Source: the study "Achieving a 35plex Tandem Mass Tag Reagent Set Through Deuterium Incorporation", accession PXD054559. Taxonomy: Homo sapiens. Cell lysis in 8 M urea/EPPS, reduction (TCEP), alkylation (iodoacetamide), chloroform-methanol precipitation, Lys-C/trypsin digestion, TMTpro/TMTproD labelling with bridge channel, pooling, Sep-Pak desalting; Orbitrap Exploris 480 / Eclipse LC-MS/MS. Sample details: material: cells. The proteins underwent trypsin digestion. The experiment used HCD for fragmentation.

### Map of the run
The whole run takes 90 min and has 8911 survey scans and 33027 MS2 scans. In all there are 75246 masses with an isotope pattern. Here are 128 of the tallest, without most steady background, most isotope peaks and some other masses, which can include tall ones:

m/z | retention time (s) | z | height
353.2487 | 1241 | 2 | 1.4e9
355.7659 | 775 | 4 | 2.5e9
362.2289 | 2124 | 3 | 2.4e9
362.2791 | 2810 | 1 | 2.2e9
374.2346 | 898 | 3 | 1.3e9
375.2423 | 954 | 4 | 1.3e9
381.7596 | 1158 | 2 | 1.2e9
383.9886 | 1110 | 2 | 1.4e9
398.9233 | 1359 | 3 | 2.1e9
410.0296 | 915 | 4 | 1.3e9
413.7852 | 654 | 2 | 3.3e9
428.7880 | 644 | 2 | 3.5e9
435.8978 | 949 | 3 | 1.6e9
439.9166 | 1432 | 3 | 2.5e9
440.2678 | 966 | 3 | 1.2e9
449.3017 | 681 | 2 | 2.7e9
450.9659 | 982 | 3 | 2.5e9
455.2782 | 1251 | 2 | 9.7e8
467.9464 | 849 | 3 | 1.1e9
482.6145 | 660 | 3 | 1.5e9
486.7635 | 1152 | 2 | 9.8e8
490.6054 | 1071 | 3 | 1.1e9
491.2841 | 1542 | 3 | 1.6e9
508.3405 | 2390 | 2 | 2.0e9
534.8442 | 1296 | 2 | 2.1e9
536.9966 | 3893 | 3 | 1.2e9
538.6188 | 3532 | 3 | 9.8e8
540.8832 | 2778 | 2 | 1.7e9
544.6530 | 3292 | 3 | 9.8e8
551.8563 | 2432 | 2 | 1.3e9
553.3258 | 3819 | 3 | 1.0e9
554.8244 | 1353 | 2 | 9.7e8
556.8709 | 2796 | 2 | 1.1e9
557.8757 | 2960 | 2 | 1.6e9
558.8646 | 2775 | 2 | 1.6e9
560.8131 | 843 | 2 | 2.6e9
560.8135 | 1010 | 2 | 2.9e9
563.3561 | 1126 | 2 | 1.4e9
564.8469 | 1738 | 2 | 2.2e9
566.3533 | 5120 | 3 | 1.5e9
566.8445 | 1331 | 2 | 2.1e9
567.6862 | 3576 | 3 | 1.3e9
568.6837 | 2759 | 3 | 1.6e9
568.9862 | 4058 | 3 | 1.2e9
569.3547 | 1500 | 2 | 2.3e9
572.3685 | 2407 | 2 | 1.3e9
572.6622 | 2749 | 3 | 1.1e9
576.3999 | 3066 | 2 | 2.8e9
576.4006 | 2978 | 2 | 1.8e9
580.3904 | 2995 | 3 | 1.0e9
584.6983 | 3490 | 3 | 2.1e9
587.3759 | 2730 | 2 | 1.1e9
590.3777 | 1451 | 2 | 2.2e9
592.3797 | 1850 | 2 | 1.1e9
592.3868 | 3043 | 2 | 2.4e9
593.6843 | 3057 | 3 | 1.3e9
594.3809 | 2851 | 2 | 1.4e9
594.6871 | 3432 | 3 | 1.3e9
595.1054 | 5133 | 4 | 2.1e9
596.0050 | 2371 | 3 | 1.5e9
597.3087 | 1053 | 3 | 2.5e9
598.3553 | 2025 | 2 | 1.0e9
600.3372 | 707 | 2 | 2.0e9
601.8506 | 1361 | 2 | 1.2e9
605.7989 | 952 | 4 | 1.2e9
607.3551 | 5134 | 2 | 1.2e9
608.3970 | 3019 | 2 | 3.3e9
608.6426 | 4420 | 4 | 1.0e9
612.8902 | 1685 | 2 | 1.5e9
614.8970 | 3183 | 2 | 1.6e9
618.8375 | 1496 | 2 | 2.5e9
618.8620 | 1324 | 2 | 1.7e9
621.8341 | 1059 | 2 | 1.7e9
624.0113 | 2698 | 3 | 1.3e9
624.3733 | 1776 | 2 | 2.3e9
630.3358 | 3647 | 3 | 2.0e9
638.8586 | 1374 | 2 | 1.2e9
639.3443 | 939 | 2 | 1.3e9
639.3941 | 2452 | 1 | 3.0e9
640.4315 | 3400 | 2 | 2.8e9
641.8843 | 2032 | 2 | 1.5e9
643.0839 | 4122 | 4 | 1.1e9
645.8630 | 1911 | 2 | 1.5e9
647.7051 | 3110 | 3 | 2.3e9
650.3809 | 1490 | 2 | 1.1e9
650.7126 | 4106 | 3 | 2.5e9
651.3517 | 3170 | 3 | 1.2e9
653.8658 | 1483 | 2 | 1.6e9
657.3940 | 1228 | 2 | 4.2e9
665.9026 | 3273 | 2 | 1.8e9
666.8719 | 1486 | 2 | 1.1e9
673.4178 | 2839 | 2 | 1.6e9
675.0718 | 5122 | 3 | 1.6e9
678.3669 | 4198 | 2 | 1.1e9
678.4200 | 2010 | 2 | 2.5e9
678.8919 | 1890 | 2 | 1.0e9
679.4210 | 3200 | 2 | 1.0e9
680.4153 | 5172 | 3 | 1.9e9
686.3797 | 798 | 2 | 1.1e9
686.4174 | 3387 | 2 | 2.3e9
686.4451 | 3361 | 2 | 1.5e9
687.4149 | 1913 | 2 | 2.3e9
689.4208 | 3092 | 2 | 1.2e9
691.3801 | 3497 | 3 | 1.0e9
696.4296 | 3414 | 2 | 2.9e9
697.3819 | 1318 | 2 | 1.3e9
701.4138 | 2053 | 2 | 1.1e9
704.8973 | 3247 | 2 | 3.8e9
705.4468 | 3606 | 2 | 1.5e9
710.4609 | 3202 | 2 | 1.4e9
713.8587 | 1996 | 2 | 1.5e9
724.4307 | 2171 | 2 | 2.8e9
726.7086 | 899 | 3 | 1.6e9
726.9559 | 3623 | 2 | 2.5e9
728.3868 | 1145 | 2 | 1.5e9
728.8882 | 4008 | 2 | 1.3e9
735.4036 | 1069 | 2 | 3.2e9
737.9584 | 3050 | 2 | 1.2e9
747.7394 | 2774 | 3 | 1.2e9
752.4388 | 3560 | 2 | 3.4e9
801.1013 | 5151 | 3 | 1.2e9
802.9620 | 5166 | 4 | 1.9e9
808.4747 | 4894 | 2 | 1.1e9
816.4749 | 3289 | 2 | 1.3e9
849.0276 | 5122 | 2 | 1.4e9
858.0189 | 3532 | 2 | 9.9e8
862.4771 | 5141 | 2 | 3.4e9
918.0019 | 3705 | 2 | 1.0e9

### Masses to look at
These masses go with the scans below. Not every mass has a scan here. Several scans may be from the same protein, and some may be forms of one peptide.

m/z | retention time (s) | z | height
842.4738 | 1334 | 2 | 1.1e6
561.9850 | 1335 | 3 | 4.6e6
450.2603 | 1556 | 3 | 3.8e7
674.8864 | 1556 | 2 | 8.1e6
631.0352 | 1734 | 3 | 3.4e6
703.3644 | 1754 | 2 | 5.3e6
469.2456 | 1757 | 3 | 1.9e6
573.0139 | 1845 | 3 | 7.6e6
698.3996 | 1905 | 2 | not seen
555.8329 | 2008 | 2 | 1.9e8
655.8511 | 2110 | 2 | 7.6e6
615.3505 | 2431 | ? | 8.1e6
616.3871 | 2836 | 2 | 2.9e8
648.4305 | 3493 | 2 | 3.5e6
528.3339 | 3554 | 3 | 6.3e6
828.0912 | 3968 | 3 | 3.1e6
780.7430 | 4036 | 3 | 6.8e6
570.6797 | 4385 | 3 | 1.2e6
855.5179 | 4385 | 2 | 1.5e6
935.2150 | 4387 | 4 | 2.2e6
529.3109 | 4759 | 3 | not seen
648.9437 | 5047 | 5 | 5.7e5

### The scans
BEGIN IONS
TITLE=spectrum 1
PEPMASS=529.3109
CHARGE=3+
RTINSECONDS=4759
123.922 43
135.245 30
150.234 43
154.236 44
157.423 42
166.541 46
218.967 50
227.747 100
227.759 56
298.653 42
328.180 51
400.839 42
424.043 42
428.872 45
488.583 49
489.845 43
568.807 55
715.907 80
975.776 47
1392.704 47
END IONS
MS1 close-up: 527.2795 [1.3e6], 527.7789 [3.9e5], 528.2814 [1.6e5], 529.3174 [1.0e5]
Ranked matches: no confident match

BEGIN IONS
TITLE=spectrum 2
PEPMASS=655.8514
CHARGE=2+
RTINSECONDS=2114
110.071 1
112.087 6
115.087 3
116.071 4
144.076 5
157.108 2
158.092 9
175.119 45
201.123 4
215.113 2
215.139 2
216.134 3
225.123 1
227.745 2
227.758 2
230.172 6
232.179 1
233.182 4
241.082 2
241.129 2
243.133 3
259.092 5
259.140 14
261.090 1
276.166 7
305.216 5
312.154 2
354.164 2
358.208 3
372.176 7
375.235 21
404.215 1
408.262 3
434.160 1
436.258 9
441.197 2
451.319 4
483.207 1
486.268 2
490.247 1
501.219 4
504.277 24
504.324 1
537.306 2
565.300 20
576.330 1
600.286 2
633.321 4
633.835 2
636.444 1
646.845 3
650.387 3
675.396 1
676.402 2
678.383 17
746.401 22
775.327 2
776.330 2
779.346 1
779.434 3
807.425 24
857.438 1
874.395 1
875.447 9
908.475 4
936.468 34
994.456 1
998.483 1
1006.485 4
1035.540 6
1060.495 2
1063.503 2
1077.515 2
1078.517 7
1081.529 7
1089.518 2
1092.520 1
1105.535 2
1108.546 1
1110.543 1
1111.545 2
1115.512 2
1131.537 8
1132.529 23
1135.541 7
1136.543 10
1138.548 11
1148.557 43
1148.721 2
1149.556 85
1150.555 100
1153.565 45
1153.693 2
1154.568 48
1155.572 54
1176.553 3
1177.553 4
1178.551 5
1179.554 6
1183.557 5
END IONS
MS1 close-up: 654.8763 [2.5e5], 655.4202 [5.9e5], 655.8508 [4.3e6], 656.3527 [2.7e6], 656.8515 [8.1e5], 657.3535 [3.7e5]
Ranked matches:
- (tmtpro)-MELEEVTR	99%
Source protein: Sperm-associated antigen 1 (SPAG1, Q07617)
Assigned peaks:
- 175.119: y1
- 936.468: b5
- 807.425: b4
- 504.277: y4
- 746.401: y6
- 375.235: y3
- 565.300: b2
- 678.383: b3
- 259.140: y2-NH3
- 158.092: y1-NH3
- 875.447: y7
- 436.258: b1
- 276.166: y2
- 372.176: internal-ELE
- 112.087: imm(R-NH3)
- 1035.540: b6
- 305.216: tag ion
- 908.475: a5
- 501.219: internal-ELEE
- 633.321: y5
- 408.262: a1
- 779.434: a4
- 358.208: y3-NH3
- 646.845: parent-H2O^2
- 650.387: a3
- 354.164: internal-ELE-H2O
- 486.268: y4-H2O
- 537.306: a2
- 157.108: y1-H2O
- 857.438: y7-H2O

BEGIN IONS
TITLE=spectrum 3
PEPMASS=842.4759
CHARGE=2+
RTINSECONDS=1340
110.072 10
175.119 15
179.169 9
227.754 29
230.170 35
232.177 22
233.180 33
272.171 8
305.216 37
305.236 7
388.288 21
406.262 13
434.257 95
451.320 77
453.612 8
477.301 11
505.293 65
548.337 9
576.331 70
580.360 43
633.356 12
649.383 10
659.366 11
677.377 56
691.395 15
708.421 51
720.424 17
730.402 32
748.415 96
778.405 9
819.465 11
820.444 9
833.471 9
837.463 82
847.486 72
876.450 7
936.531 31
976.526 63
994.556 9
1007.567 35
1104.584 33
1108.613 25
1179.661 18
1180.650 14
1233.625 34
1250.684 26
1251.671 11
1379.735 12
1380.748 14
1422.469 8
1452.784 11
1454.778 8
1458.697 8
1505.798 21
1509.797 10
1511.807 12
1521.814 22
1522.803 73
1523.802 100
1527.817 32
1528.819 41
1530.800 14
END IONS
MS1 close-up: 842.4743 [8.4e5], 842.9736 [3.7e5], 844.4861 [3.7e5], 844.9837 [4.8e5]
Ranked matches:
- (tmtpro)-EAATAVEQEK(tmtpro)	99%
Source protein: BAG family molecular chaperone regulator 2 (BAG2, O95816)
Assigned peaks:
- 748.415: b5
- 434.257: b1
- 837.463: y4
- 451.320: y1
- 847.486: b6
- 576.331: b3
- 505.293: b2
- 976.526: b7
- 677.377: b4
- 708.421: y3
- 580.360: y2
- 305.216: tag ion
- 1007.567: y6
- 1233.625: b9
- 1104.584: b8
- 730.402: b5-H2O
- 936.531: y5
- 1250.684: y9
- 1108.613: y7
- 1179.661: y8
- 720.424: a5
- 691.395: y3-NH3
- 406.262: a1
- 659.366: b4-H2O
- 477.301: a2
- 649.383: a4
- 548.337: a3
- 820.444: y4-NH3
- 833.471: parent-H2O^2

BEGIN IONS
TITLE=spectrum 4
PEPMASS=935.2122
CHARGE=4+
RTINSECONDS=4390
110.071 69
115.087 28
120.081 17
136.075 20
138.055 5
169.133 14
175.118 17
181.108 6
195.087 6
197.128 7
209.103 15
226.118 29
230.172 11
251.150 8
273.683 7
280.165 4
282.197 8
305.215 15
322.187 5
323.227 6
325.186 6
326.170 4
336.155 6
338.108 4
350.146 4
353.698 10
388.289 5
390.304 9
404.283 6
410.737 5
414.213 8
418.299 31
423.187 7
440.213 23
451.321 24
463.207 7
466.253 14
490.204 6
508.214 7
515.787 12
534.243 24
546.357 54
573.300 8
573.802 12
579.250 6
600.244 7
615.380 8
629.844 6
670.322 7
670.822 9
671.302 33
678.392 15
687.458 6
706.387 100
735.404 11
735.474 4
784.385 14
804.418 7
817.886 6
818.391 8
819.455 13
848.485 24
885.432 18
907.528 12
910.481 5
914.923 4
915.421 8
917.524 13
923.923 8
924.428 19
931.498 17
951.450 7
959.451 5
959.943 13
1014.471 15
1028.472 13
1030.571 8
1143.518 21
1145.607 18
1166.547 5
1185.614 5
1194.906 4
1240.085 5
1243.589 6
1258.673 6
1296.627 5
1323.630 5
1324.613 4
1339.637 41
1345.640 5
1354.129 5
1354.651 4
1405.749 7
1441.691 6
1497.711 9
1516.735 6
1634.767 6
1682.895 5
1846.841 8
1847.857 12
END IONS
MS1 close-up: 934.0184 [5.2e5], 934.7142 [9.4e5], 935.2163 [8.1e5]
Ranked matches:
- (tmtpro)-LQC(cam)PQVDLFYLHAPDHGTPVEETLHAC(cam)QR with an M+2 precursor	99%
Source protein: Aflatoxin B1 aldehyde reductase member 2 (AKR7A2, O43488)
Assigned peaks:
- 706.387: b3
- 110.071: imm(H)
- 546.357: b2
- 1339.637: y11
- 671.302: y5
- 418.299: b1
- 226.118: internal-PQ
- 534.243: y4
- 440.213: internal-PQVD
- 1143.518: y9
- 136.075: imm(Y)
- 924.428: y16^2 iso1
- 885.432: y7
- 931.498: b5
- 120.081: imm(F)
- 175.118: y1
- 678.392: a3
- 1014.471: y8
- 209.103: internal-HA
- 305.215: tag ion
- 784.385: y6
- 169.133: internal-PV-CO
- 1847.857: y16 iso1
- 1497.711: y13
- 670.822: y11^2 iso1
- 390.304: a1
- 414.213: internal-YLH
- 923.923: y16^2
- 1846.841: y16
- 915.421: y16-NH3^2
- 818.391: y14^2 iso1
- 251.150: internal-LH
- 1030.571: b6
- 508.214: internal-PDHGT
- 463.207: y3
- 1405.749: b9
- 197.128: internal-PV
- 670.322: y11^2
- 1258.673: b8
- 325.186: internal-PQV
- 336.155: y5^2
- 181.108: internal-HA-CO
- 817.886: y14^2
- 1634.767: y14
- 195.087: internal-HG
- 959.451: y17^2
- 322.187: internal-LHA
- 326.170: internal-PVE
- 350.146: internal-PDH
- 914.923: y16-H2O^2

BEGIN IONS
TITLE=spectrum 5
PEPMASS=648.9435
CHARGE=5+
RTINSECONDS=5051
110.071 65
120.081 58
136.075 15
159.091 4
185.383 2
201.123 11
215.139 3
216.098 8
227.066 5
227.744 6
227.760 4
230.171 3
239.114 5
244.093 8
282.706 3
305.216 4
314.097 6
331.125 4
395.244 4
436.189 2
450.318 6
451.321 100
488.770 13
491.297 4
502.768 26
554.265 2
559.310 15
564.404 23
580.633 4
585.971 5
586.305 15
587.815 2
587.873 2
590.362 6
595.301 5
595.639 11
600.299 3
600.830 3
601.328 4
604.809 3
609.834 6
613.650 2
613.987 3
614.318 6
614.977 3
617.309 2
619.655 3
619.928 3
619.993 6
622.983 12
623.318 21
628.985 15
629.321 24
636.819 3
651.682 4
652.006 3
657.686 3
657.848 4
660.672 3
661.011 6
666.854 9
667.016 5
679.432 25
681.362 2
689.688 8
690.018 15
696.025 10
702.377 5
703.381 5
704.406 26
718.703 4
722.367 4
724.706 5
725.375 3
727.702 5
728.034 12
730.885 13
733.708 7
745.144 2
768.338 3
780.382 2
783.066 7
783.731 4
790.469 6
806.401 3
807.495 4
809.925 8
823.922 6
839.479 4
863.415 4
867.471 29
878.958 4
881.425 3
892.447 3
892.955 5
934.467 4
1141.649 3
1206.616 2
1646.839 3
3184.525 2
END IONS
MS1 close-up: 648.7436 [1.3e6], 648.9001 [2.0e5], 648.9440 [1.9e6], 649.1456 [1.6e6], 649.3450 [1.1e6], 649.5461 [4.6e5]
Ranked matches:
- (tmtpro)-WVNYHLTNAGWHTISNFSQDIK(tmtpro) with an M+1 precursor	95%
Source protein: Plastin-1 (PLS1, Q14651)
Assigned peaks:
- 451.321: y1
- 110.071: imm(H)
- 120.081: imm(F)
- 867.471: b4
- 502.768: b5^2
- 704.406: b3
- 679.432: y3
- 629.321: b13^3 iso1
- 564.404: y2
- 559.310: b6^2
- 628.985: b13^3
- 136.075: imm(Y)
- 730.885: b10^2
- 201.123: internal-IS
- 595.639: b12^3 iso1
- 666.854: b8^2
- 244.093: internal-QD
- 216.098: internal-TN
- 733.708: b16^3
- 609.834: b7^2
- 590.362: b2
- 823.922: b11^2
- 790.469: y4-NH3
- 892.955: b12^2 iso1
- 595.301: b12^3
- 702.377: b9^2
- 239.114: internal-HT
- 722.367: b10-NH3^2
- 159.091: imm(W)
- 395.244: y4-H2O^2
- 934.467: b13-NH3^2
- 331.125: internal-SQD
- 807.495: y4
- 657.848: b8-H2O^2
- 601.328: b7-H2O^2 iso1
- 305.216: tag ion
- 491.297: b1
- 839.479: a4
- 892.447: b12^2
- 1646.839: b11
- 215.139: internal-LT
- 600.830: b7-H2O^2
- 282.706: y2^2

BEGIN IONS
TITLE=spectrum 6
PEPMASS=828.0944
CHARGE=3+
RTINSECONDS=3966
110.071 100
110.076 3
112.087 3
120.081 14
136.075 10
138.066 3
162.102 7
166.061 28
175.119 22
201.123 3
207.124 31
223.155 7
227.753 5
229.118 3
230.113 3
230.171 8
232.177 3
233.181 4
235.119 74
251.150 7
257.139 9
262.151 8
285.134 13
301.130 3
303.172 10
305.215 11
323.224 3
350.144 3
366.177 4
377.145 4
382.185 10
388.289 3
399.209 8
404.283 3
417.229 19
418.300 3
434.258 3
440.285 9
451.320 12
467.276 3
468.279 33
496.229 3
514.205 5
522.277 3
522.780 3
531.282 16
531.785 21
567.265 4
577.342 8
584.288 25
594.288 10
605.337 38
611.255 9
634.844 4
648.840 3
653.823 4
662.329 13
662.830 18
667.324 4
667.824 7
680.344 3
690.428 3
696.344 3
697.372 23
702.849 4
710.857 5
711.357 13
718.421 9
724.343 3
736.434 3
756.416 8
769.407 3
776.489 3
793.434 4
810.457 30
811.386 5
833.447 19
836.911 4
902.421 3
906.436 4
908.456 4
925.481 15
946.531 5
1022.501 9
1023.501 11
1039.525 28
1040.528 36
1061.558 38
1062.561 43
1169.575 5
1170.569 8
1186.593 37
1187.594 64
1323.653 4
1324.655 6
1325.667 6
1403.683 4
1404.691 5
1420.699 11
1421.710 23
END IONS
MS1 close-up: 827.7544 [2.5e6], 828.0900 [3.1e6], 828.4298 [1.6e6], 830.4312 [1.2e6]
Ranked matches:
- (tmtpro)-YHIDLDPHFNDILGQHSR with an M+1 precursor	99%
Source protein: Casein kinase II subunit alpha' (CSNK2A2, P19784)
Assigned peaks:
- 110.071: imm(H)
- 235.119: internal-PH
- 1187.594: y10 iso1
- 1062.561: b6 iso1
- 605.337: b2
- 1061.558: b6
- 1186.593: y10
- 1040.528: y9 iso1
- 468.279: b1
- 207.124: internal-PH-CO
- 810.457: y7
- 1039.525: y9
- 584.288: y5
- 697.372: y6
- 1421.710: y12 iso1
- 175.119: y1
- 531.785: b6^2 iso1
- 417.229: b4^2
- 833.447: b4
- 662.830: y11^2 iso1
- 531.282: b6^2
- 925.481: y8
- 120.081: imm(F)
- 711.357: y12^2 iso1
- 662.329: y11^2
- 285.134: internal-HF
- 305.215: tag ion
- 1023.501: y9-NH3 iso1
- 1420.699: y12
- 136.075: imm(Y)
- 303.172: b2^2
- 382.185: y3-NH3
- 440.285: a1
- 1022.501: y9-NH3
- 611.255: internal-PHFND
- 257.139: internal-HF-CO
- 718.421: b3
- 577.342: a2
- 1170.569: y10-NH3 iso1
- 262.151: y2
- 399.209: y3
- 251.150: internal-HI
- 223.155: internal-HI-CO
- 1325.667: y11 iso2
- 1324.655: y11 iso1
- 946.531: b5
- 514.205: internal-HFND
- 1169.575: y10-NH3
- 710.857: y12^2
- 1404.691: y12-NH3 iso1
- 653.823: y11-NH3^2
- 1403.683: y12-NH3
- 1323.653: y11
- 366.177: internal-HID
- 793.434: y7-NH3
- 908.456: y8-NH3
- 377.145: internal-FND
- 567.265: y5-NH3
- 112.087: imm(R-NH3)
- 690.428: a3
- 229.118: internal-ID
- 522.780: b6-H2O^2 iso1
- 350.144: internal-DPH
- 496.229: internal-PHFN
- 724.343: internal-PHFNDI
- 522.277: b6-H2O^2
- 680.344: y6-NH3
- 201.123: internal-ID-CO

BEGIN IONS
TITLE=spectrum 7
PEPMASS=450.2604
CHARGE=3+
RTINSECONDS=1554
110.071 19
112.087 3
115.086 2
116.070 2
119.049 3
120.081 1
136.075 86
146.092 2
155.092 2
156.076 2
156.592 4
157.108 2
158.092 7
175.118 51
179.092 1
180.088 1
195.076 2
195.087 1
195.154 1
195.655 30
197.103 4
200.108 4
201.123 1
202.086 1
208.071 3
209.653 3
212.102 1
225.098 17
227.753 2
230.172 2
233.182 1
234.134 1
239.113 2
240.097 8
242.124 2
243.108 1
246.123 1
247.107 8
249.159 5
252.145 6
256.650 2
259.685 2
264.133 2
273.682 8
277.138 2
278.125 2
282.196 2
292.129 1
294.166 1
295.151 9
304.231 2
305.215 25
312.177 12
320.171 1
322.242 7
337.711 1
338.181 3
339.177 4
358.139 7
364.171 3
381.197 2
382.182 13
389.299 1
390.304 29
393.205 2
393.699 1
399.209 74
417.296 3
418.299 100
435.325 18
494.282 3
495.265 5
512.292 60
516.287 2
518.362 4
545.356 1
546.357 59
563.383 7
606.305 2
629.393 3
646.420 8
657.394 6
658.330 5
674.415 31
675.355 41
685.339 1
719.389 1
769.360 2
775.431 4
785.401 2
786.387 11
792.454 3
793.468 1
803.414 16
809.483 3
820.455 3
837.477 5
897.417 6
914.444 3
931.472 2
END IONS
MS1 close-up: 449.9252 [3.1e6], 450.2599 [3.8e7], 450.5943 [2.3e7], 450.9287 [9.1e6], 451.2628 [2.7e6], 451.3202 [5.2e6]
Ranked matches:
- (tmtpro)-IQQYISHR	99%
Source protein: Endoribonuclease LACTB2 (LACTB2, Q53H82)
Assigned peaks:
- 418.299: b1
- 136.075: imm(Y)
- 399.209: y3
- 512.292: y4
- 546.357: b2
- 175.118: y1
- 675.355: y5
- 674.415: b3
- 390.304: a1
- 305.215: tag ion
- 110.071: imm(H)
- 225.098: internal-SH
- 803.414: y6
- 382.182: y3-NH3
- 312.177: y2
- 786.387: y6-NH3
- 295.151: y2-NH3
- 646.420: a3
- 158.092: y1-NH3
- 657.394: b3-NH3
- 495.265: y4-NH3
- 837.477: b4
- 658.330: y5-NH3
- 518.362: a2
- 156.592: y2^2
- 200.108: y3^2
- 197.103: internal-SH-CO
- 494.282: y4-H2O
- 809.483: a4
- 820.455: b4-NH3
- 112.087: imm(R-NH3)
- 914.444: y7-NH3
- 338.181: y5^2
- 393.205: y6-H2O^2
- 381.197: y3-H2O
- 264.133: internal-QY-CO
- 256.650: y4^2
- 157.108: y1-H2O
- 785.401: y6-H2O
- 931.472: y7
- 393.699: y6-NH3^2
- 294.166: y2-H2O
- 201.123: internal-IS
- 292.129: internal-QY

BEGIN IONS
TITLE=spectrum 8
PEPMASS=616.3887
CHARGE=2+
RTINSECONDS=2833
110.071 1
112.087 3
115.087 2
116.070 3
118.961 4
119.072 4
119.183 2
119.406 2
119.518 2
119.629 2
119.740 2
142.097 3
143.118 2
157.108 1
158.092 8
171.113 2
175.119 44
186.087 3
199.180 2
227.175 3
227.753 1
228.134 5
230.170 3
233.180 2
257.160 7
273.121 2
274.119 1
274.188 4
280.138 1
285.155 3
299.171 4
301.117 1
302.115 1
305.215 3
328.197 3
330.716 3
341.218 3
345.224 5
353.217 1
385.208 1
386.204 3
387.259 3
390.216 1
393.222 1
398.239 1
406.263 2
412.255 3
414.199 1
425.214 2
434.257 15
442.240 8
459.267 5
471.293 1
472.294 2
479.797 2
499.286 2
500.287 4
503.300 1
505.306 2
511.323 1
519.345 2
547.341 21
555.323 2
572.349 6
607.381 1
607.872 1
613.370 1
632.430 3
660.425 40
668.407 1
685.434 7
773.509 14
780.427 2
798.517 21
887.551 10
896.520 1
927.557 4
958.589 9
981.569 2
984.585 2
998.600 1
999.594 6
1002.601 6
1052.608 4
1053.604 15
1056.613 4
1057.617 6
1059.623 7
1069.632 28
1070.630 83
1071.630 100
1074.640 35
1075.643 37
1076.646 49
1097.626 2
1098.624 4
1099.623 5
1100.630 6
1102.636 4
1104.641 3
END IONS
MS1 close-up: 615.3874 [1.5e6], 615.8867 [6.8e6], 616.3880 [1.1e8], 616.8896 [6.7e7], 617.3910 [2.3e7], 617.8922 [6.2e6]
Ranked matches:
- (tmtpro)-EIIINAVR	99%
Source protein: Ribonucleoside-diphosphate reductase subunit M2 (RRM2, P31350)
Assigned peaks:
- 175.119: y1
- 660.425: b3
- 547.341: b2
- 798.517: y7
- 434.257: b1
- 773.509: b4
- 887.551: b5
- 958.589: b6
- 158.092: y1-NH3
- 442.240: y4-NH3
- 257.160: y2-NH3
- 685.434: y6
- 572.349: y5
- 345.224: y3
- 459.267: y4
- 274.188: y2
- 299.171: internal-INA
- 285.155: internal-NAV
- 328.197: y3-NH3
- 112.087: imm(R-NH3)
- 305.215: tag ion
- 412.255: internal-IINA
- 632.430: a3
- 341.218: internal-IIN
- 519.345: a2
- 406.263: a1
- 555.323: y5-NH3
- 398.239: internal-INAV
- 668.407: y6-NH3
- 157.108: y1-H2O
- 607.872: parent-NH3^2
- 607.381: parent-H2O^2

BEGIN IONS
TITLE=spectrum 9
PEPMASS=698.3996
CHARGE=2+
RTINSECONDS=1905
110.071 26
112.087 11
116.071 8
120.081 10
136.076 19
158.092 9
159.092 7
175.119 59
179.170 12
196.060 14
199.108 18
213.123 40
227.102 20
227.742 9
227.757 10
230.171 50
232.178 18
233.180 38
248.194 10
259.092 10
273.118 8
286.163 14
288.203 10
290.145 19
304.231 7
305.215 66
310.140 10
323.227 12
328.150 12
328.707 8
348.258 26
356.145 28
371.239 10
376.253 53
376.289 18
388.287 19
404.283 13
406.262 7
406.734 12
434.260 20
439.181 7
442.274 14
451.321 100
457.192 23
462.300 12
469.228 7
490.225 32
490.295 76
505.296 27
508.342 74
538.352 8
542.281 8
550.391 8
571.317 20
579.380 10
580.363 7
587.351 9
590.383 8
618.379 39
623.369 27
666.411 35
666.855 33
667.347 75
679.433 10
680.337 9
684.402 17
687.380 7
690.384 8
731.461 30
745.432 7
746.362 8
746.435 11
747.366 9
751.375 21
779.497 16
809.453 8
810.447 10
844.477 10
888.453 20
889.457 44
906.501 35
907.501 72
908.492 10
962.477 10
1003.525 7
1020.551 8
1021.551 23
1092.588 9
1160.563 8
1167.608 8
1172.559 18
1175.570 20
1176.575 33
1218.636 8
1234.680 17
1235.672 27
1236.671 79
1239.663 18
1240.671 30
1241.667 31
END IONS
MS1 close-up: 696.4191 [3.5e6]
Ranked matches:
- (tmtpro)-ANPWDGK(tmtpro)	99%
Source protein: Aflatoxin B1 aldehyde reductase member 2 (AKR7A2, O43488)
Assigned peaks:
- 451.321: y1
- 490.295: b2
- 508.342: y2
- 305.215: tag ion
- 376.253: b1
- 906.501: y5
- 623.369: y3
- 348.258: a1
- 888.453: b5
- 462.300: a2
- 587.351: b3
- 1020.551: y6
- 809.453: y4
- 1003.525: y6-NH3
- 159.092: imm(W)

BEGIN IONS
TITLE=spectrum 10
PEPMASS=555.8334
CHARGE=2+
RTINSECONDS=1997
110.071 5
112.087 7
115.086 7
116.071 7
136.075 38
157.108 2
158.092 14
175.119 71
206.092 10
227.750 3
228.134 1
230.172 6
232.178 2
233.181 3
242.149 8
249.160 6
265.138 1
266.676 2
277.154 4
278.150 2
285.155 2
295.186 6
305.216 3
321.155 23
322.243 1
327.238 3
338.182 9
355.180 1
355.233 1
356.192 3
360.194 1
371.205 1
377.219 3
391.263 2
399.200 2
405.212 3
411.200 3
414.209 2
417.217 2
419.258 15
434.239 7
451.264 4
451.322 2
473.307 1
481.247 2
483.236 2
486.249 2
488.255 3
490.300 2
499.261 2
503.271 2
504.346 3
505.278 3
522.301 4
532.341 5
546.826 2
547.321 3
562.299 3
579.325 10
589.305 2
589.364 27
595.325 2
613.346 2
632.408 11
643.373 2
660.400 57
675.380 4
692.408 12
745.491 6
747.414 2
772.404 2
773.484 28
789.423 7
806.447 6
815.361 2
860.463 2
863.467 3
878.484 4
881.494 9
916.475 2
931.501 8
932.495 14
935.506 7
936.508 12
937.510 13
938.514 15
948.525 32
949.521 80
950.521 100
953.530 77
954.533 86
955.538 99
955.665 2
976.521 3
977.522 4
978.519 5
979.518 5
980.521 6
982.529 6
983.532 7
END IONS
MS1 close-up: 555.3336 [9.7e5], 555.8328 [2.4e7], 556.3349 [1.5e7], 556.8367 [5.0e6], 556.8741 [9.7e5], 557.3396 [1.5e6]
Ranked matches:
- (tmtpro)-NLGALYR	99%
Source protein: Kinesin light chain 1 (KLC1, Q07866) (or a close relative)
Assigned peaks:
- 175.119: y1
- 660.400: b4
- 136.075: imm(Y)
- 773.484: b5
- 589.364: b3
- 321.155: y2-NH3
- 419.258: b1
- 158.092: y1-NH3
- 692.408: y6
- 632.408: a4
- 579.325: y5
- 338.182: y2
- 242.149: internal-LGA
- 434.239: y3-NH3
- 112.087: imm(R-NH3)
- 745.491: a5
- 532.341: b2
- 675.380: y6-NH3
- 451.264: y3
- 522.301: y4
- 547.321: parent-NH3^2
- 562.299: y5-NH3
- 505.278: y4-NH3
- 405.212: internal-GALY
- 305.216: tag ion
- 504.346: a2
- 157.108: y1-H2O
- 391.263: a1
- 546.826: parent-H2O^2
- 643.373: b4-NH3
- 355.233: internal-LGAL

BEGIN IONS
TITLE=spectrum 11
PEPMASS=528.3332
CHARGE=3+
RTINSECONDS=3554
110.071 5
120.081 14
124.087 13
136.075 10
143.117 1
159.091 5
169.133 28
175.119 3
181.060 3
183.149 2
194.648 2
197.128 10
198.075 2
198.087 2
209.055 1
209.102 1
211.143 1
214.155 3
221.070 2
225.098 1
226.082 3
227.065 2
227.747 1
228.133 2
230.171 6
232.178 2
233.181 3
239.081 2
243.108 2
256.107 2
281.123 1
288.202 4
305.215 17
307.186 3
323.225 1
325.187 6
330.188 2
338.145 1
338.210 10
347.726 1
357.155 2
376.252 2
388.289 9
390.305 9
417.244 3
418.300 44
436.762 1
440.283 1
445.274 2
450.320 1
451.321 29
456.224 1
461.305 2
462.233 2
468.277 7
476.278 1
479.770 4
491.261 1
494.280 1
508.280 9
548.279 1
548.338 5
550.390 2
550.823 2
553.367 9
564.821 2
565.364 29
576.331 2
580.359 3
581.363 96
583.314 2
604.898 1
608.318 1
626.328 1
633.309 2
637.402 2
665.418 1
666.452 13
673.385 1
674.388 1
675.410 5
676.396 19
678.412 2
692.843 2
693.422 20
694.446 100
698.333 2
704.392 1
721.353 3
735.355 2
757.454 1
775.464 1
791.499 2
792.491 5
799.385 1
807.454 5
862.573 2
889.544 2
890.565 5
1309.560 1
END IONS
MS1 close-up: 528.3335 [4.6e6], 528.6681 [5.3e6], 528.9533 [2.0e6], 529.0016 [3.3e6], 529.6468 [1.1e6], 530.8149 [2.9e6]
Ranked matches:
- (tmtpro)-LYLPVQNK(tmtpro)	99%
Source protein: Cilia- and flagella-associated protein 20 (CFAP20, Q9Y6A4)
Assigned peaks:
- 694.446: b3
- 581.363: b2
- 418.300: b1
- 565.364: y2
- 451.321: y1
- 169.133: internal-PV-CO
- 693.422: y3
- 676.396: y3-NH3
- 305.215: tag ion
- 666.452: a3
- 197.128: internal-PV
- 136.075: imm(Y)
- 390.305: a1
- 553.367: a2
- 325.187: internal-PVQ
- 548.338: y2-NH3
- 890.565: b5
- 792.491: y4
- 675.410: y3-H2O
- 862.573: a5
- 791.499: b4
- 243.108: internal-QN
- 228.133: internal-VQ
- 183.149: internal-LP-CO
- 445.274: y5^2
- 889.544: y5
- 436.762: y5-NH3^2
- 211.143: internal-LP
- 775.464: y4-NH3

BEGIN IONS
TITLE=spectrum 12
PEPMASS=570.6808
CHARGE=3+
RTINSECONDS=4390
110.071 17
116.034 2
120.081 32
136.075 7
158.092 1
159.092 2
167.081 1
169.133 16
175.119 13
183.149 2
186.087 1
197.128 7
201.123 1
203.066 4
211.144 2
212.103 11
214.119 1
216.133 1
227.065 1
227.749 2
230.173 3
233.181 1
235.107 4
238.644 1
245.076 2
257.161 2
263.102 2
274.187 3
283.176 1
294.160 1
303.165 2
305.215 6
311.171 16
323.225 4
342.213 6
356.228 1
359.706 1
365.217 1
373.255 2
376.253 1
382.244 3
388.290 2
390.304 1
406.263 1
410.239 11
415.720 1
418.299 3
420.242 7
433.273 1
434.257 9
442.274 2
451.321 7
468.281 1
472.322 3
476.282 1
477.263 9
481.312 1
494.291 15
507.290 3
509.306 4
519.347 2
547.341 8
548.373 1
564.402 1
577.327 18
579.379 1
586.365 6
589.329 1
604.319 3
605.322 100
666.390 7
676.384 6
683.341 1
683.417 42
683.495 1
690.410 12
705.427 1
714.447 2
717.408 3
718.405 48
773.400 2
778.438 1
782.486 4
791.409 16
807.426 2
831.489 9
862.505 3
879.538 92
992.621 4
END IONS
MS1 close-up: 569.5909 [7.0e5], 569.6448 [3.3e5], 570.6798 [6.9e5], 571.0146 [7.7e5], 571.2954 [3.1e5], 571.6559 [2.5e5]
Ranked matches:
- (tmtpro)-DGQILPVPNVVVR	99%
Source protein: Protein RCC2 (RCC2, Q9P258)
Assigned peaks:
- 605.322: b3
- 879.538: y8
- 718.405: b4
- 683.417: y6
- 577.327: a3
- 169.133: internal-PV-CO
- 311.171: internal-VPN
- 175.119: y1
- 690.410: a4
- 212.103: internal-PN
- 410.239: internal-VPNV
- 477.263: b2
- 831.489: b5
- 420.242: b1
- 197.128: internal-PV
- 666.390: y6-NH3
- 305.215: tag ion
- 342.213: y6^2
- 586.365: y5
- 782.486: y7
- 992.621: y9
- 509.306: internal-PNVVV
- 472.322: y4
- 507.290: internal-PVPNV
- 862.505: y8-NH3
- 274.187: y2
- 373.255: y3
- 183.149: internal-LP-CO
- 257.161: y2-NH3
- 211.144: internal-LP
- 158.092: y1-NH3
- 356.228: y3-NH3
- 214.119: internal-NV
- 186.087: internal-GQ

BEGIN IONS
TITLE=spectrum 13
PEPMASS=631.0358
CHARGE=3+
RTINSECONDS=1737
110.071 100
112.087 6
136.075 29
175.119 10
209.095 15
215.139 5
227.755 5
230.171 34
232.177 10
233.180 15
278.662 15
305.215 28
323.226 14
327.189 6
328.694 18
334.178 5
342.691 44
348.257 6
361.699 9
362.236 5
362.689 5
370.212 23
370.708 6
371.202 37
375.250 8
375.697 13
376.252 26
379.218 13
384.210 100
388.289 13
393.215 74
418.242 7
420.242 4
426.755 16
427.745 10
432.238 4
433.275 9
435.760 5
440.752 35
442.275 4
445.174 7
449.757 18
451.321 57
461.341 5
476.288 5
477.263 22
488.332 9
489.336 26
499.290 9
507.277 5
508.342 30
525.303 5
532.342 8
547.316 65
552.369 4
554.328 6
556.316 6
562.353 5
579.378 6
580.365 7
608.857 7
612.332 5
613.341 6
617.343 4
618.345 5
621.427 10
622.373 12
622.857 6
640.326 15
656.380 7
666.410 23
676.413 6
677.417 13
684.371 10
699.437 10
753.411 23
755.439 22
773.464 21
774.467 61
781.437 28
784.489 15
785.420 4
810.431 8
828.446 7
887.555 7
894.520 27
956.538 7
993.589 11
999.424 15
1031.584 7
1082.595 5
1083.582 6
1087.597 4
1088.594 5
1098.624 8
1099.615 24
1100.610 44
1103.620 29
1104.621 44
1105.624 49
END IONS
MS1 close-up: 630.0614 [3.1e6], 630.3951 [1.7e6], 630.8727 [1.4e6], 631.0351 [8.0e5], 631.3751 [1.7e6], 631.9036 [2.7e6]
Ranked matches:
- (tmtpro)-GANHTLVLDSQK(tmtpro)	99%
Source protein: Protein RCC2 (RCC2, Q9P258)
Assigned peaks:
- 384.210: b5-H2O^2
- 110.071: imm(H)
- 393.215: b5^2
- 547.316: b3
- 451.321: y1
- 342.691: b4^2
- 440.752: b6-H2O^2
- 305.215: tag ion
- 781.437: y4
- 894.520: y5
- 666.410: y3
- 449.757: b6^2
- 993.589: y6
- 684.371: b4
- 499.290: b7^2
- 433.275: b2
- 656.380: a4
- 579.378: y2
- 613.341: b9^2
- 334.178: b4-NH3^2
- 362.236: b1
- 562.353: y2-NH3
- 785.420: b5

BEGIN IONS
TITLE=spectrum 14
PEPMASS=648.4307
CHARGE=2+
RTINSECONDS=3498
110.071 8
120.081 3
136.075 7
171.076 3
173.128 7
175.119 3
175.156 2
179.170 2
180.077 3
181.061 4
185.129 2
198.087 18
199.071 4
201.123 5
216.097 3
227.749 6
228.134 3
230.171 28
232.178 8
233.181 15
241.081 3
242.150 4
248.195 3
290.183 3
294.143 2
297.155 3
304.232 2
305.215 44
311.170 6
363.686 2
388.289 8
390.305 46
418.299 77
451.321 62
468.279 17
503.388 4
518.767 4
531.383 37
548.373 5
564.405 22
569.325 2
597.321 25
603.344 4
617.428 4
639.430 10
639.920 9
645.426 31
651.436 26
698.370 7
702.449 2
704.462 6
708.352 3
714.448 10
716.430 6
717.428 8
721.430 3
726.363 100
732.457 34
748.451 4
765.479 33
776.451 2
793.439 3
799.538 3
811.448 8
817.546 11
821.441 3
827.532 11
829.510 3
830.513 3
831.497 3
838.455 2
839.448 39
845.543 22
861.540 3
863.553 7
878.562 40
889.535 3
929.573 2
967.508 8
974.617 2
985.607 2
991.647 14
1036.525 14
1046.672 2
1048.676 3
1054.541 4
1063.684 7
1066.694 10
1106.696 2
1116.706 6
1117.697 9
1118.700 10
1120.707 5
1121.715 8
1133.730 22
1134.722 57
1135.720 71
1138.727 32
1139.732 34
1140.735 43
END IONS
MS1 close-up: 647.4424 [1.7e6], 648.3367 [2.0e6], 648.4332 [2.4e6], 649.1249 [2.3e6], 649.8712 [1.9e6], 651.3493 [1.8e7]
Ranked matches:
- (tmtpro)-LIGGSIK(tmtpro)	40%
Assigned peaks:
- 418.299: b1
- 451.321: y1
- 390.305: a1
- 305.215: tag ion
- 878.562: y6
- 531.383: b2
- 732.457: b5
- 765.479: y5
- 645.426: b4
- 651.436: y3
- 564.405: y2
- 845.543: b6
- 817.546: a6
- 827.532: b6-H2O
- 639.430: parent-H2O^2
- 714.448: b5-H2O
- 639.920: parent-NH3^2
- 704.462: a5
- 617.428: a4
- 748.451: y5-NH3
- 503.388: a2
- 228.134: internal-IGG
- 861.540: y6-NH3

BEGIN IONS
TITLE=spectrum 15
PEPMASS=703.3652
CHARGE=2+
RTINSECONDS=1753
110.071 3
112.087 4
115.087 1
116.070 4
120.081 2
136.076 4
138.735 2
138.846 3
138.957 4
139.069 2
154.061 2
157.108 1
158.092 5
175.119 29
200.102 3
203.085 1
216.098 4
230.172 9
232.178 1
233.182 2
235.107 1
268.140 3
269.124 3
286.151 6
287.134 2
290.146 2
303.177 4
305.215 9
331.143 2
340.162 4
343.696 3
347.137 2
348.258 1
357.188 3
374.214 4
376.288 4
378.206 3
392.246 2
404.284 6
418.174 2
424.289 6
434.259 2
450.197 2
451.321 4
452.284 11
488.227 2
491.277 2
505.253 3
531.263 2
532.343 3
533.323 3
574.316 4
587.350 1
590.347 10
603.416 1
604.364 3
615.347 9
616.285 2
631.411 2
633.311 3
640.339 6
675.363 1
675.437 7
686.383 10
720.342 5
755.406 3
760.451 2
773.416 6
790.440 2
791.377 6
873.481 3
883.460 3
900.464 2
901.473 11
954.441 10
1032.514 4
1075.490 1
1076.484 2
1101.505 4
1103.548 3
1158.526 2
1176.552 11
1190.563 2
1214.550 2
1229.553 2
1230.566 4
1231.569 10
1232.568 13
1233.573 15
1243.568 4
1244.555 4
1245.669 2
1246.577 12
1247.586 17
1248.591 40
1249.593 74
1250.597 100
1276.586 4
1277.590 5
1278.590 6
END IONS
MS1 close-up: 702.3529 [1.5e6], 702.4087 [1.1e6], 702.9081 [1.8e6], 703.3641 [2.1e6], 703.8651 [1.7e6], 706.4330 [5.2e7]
Ranked matches:
- (tmtpro)-FYASQMAQR	99%
Source protein: Insulin-like growth factor 2 mRNA-binding protein 1 (IGF2BP1, Q9NZI8)
Assigned peaks:
- 175.119: y1
- 452.284: b1
- 901.473: b5
- 686.383: b3
- 954.441: y8
- 305.215: tag ion
- 615.347: b2
- 791.377: y7
- 286.151: y2-NH3
- 773.416: b4
- 424.289: a1
- 720.342: y6
- 158.092: y1-NH3
- 136.076: imm(Y)
- 1032.514: b6
- 303.177: y2
- 112.087: imm(R-NH3)
- 374.214: y3
- 633.311: y5
- 269.124: internal-ASQ-H2O
- 883.460: b5-H2O
- 1103.548: b7
- 755.406: b4-H2O
- 505.253: y4
- 357.188: y3-NH3
- 873.481: a5
- 331.143: internal-QMA
- 488.227: y4-NH3
- 418.174: internal-ASQM
- 616.285: y5-NH3
- 450.197: internal-YASQ
- 120.081: imm(F)
- 347.137: internal-SQM
- 287.134: internal-ASQ
- 587.350: a2
- 157.108: y1-H2O

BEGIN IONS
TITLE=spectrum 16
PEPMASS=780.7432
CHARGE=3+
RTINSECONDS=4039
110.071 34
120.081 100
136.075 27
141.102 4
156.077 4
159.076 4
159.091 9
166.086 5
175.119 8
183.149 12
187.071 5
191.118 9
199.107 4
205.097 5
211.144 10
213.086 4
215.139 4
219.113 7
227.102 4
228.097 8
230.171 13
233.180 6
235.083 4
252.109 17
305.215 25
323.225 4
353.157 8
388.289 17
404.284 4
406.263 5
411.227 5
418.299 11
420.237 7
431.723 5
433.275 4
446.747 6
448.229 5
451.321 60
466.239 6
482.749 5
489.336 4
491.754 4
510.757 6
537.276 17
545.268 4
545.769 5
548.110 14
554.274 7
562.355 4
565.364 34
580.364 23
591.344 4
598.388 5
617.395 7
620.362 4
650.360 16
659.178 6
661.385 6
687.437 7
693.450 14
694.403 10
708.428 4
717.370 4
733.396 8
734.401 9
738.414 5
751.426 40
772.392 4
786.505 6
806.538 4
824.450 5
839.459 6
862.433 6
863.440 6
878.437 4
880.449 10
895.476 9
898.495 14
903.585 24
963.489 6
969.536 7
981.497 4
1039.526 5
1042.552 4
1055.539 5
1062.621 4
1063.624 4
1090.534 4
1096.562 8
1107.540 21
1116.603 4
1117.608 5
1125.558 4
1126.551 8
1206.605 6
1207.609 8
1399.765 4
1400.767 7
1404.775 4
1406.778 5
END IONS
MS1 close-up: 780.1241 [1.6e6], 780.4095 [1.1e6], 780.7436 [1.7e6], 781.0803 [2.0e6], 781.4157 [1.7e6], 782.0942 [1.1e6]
Ranked matches:
- NHTLALTETGSVFAFGENK(tmtpro)	99%
Source protein: Protein RCC2 (RCC2, Q9P258)
Assigned peaks:
- 120.081: imm(F)
- 451.321: y1
- 751.426: y4
- 565.364: y2
- 110.071: imm(H)
- 305.215: tag ion
- 1107.540: b11-H2O
- 252.109: b2
- 537.276: b5
- 650.360: b6
- 898.495: y5
- 880.449: b8
- 694.403: y3
- 191.118: internal-FA-CO
- 734.401: y4-NH3
- 733.396: b7-H2O
- 1207.609: b12-NH3
- 353.157: b3
- 969.536: y6
- 554.274: b11-H2O^2
- 219.113: internal-FA
- 466.239: b4
- 863.440: b8-NH3
- 1206.605: b12-H2O
- 510.757: b10-H2O^2
- 963.489: b9-H2O
- 862.433: b8-H2O
- 187.071: internal-GE
- 205.097: internal-FG
- 482.749: b9-NH3^2
- 448.229: b4-H2O
- 431.723: b8-H2O^2
- 1117.608: y7 iso1
- 981.497: b9
- 1125.558: b11
- 215.139: internal-TL
- 1116.603: y7
- 235.083: b2-NH3
- 159.076: internal-TG

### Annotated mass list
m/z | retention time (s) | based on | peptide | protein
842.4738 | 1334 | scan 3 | (tmtpro)-EAATAVEQEK(tmtpro) | BAG2
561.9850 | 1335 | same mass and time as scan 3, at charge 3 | (tmtpro)-EAATAVEQEK(tmtpro) | BAG2
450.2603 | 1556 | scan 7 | (tmtpro)-IQQYISHR | LACTB2
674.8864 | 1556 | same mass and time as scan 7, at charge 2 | (tmtpro)-IQQYISHR | LACTB2
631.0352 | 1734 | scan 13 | (tmtpro)-GANHTLVLDSQK(tmtpro) | RCC2
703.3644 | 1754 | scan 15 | (tmtpro)-FYASQMAQR | IGF2BP1
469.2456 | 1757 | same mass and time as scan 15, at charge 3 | (tmtpro)-FYASQMAQR | IGF2BP1
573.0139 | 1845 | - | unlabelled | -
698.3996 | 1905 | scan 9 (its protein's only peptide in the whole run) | (tmtpro)-ANPWDGK(tmtpro) | AKR7A2 (rests on one peptide)
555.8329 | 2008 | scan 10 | (tmtpro)-NLGALYR | KLC1 (or a close relative)
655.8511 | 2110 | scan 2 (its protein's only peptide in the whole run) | (tmtpro)-MELEEVTR | SPAG1 (rests on one peptide)
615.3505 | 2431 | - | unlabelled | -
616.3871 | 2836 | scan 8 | (tmtpro)-EIIINAVR | RRM2
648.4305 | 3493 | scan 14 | (tmtpro)-LIGGSIK(tmtpro) (only a guess) | -
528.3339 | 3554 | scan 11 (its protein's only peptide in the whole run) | (tmtpro)-LYLPVQNK(tmtpro) | CFAP20 (rests on one peptide)
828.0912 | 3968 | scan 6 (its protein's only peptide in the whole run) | (tmtpro)-YHIDLDPHFNDILGQHSR with an M+1 precursor | CSNK2A2 (rests on one peptide)
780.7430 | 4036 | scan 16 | NHTLALTETGSVFAFGENK(tmtpro) | RCC2
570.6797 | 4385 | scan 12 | (tmtpro)-DGQILPVPNVVVR | RCC2
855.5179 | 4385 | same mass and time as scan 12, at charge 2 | (tmtpro)-DGQILPVPNVVVR | RCC2
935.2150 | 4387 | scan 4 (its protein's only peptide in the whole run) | (tmtpro)-LQC(cam)PQVDLFYLHAPDHGTPVEETLHAC(cam)QR with an M+2 precursor | AKR7A2 (rests on one peptide)
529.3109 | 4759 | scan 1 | unlabelled | -
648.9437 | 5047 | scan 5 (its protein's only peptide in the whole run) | (tmtpro)-WVNYHLTNAGWHTISNFSQDIK(tmtpro) with an M+1 precursor | PLS1 (rests on one peptide)

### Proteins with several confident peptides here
- Scans 4 and 9: 2 peptides of Aflatoxin B1 aldehyde reductase member 2 (AKR7A2, O43488). These scans cover residues 106-112 and 130-158 of its 359 residues.
- Scans 12, 13 and 16: 3 peptides of Protein RCC2 (RCC2, Q9P258). These scans cover residues 212-230, 321-333 and 338-349 of its 522 residues.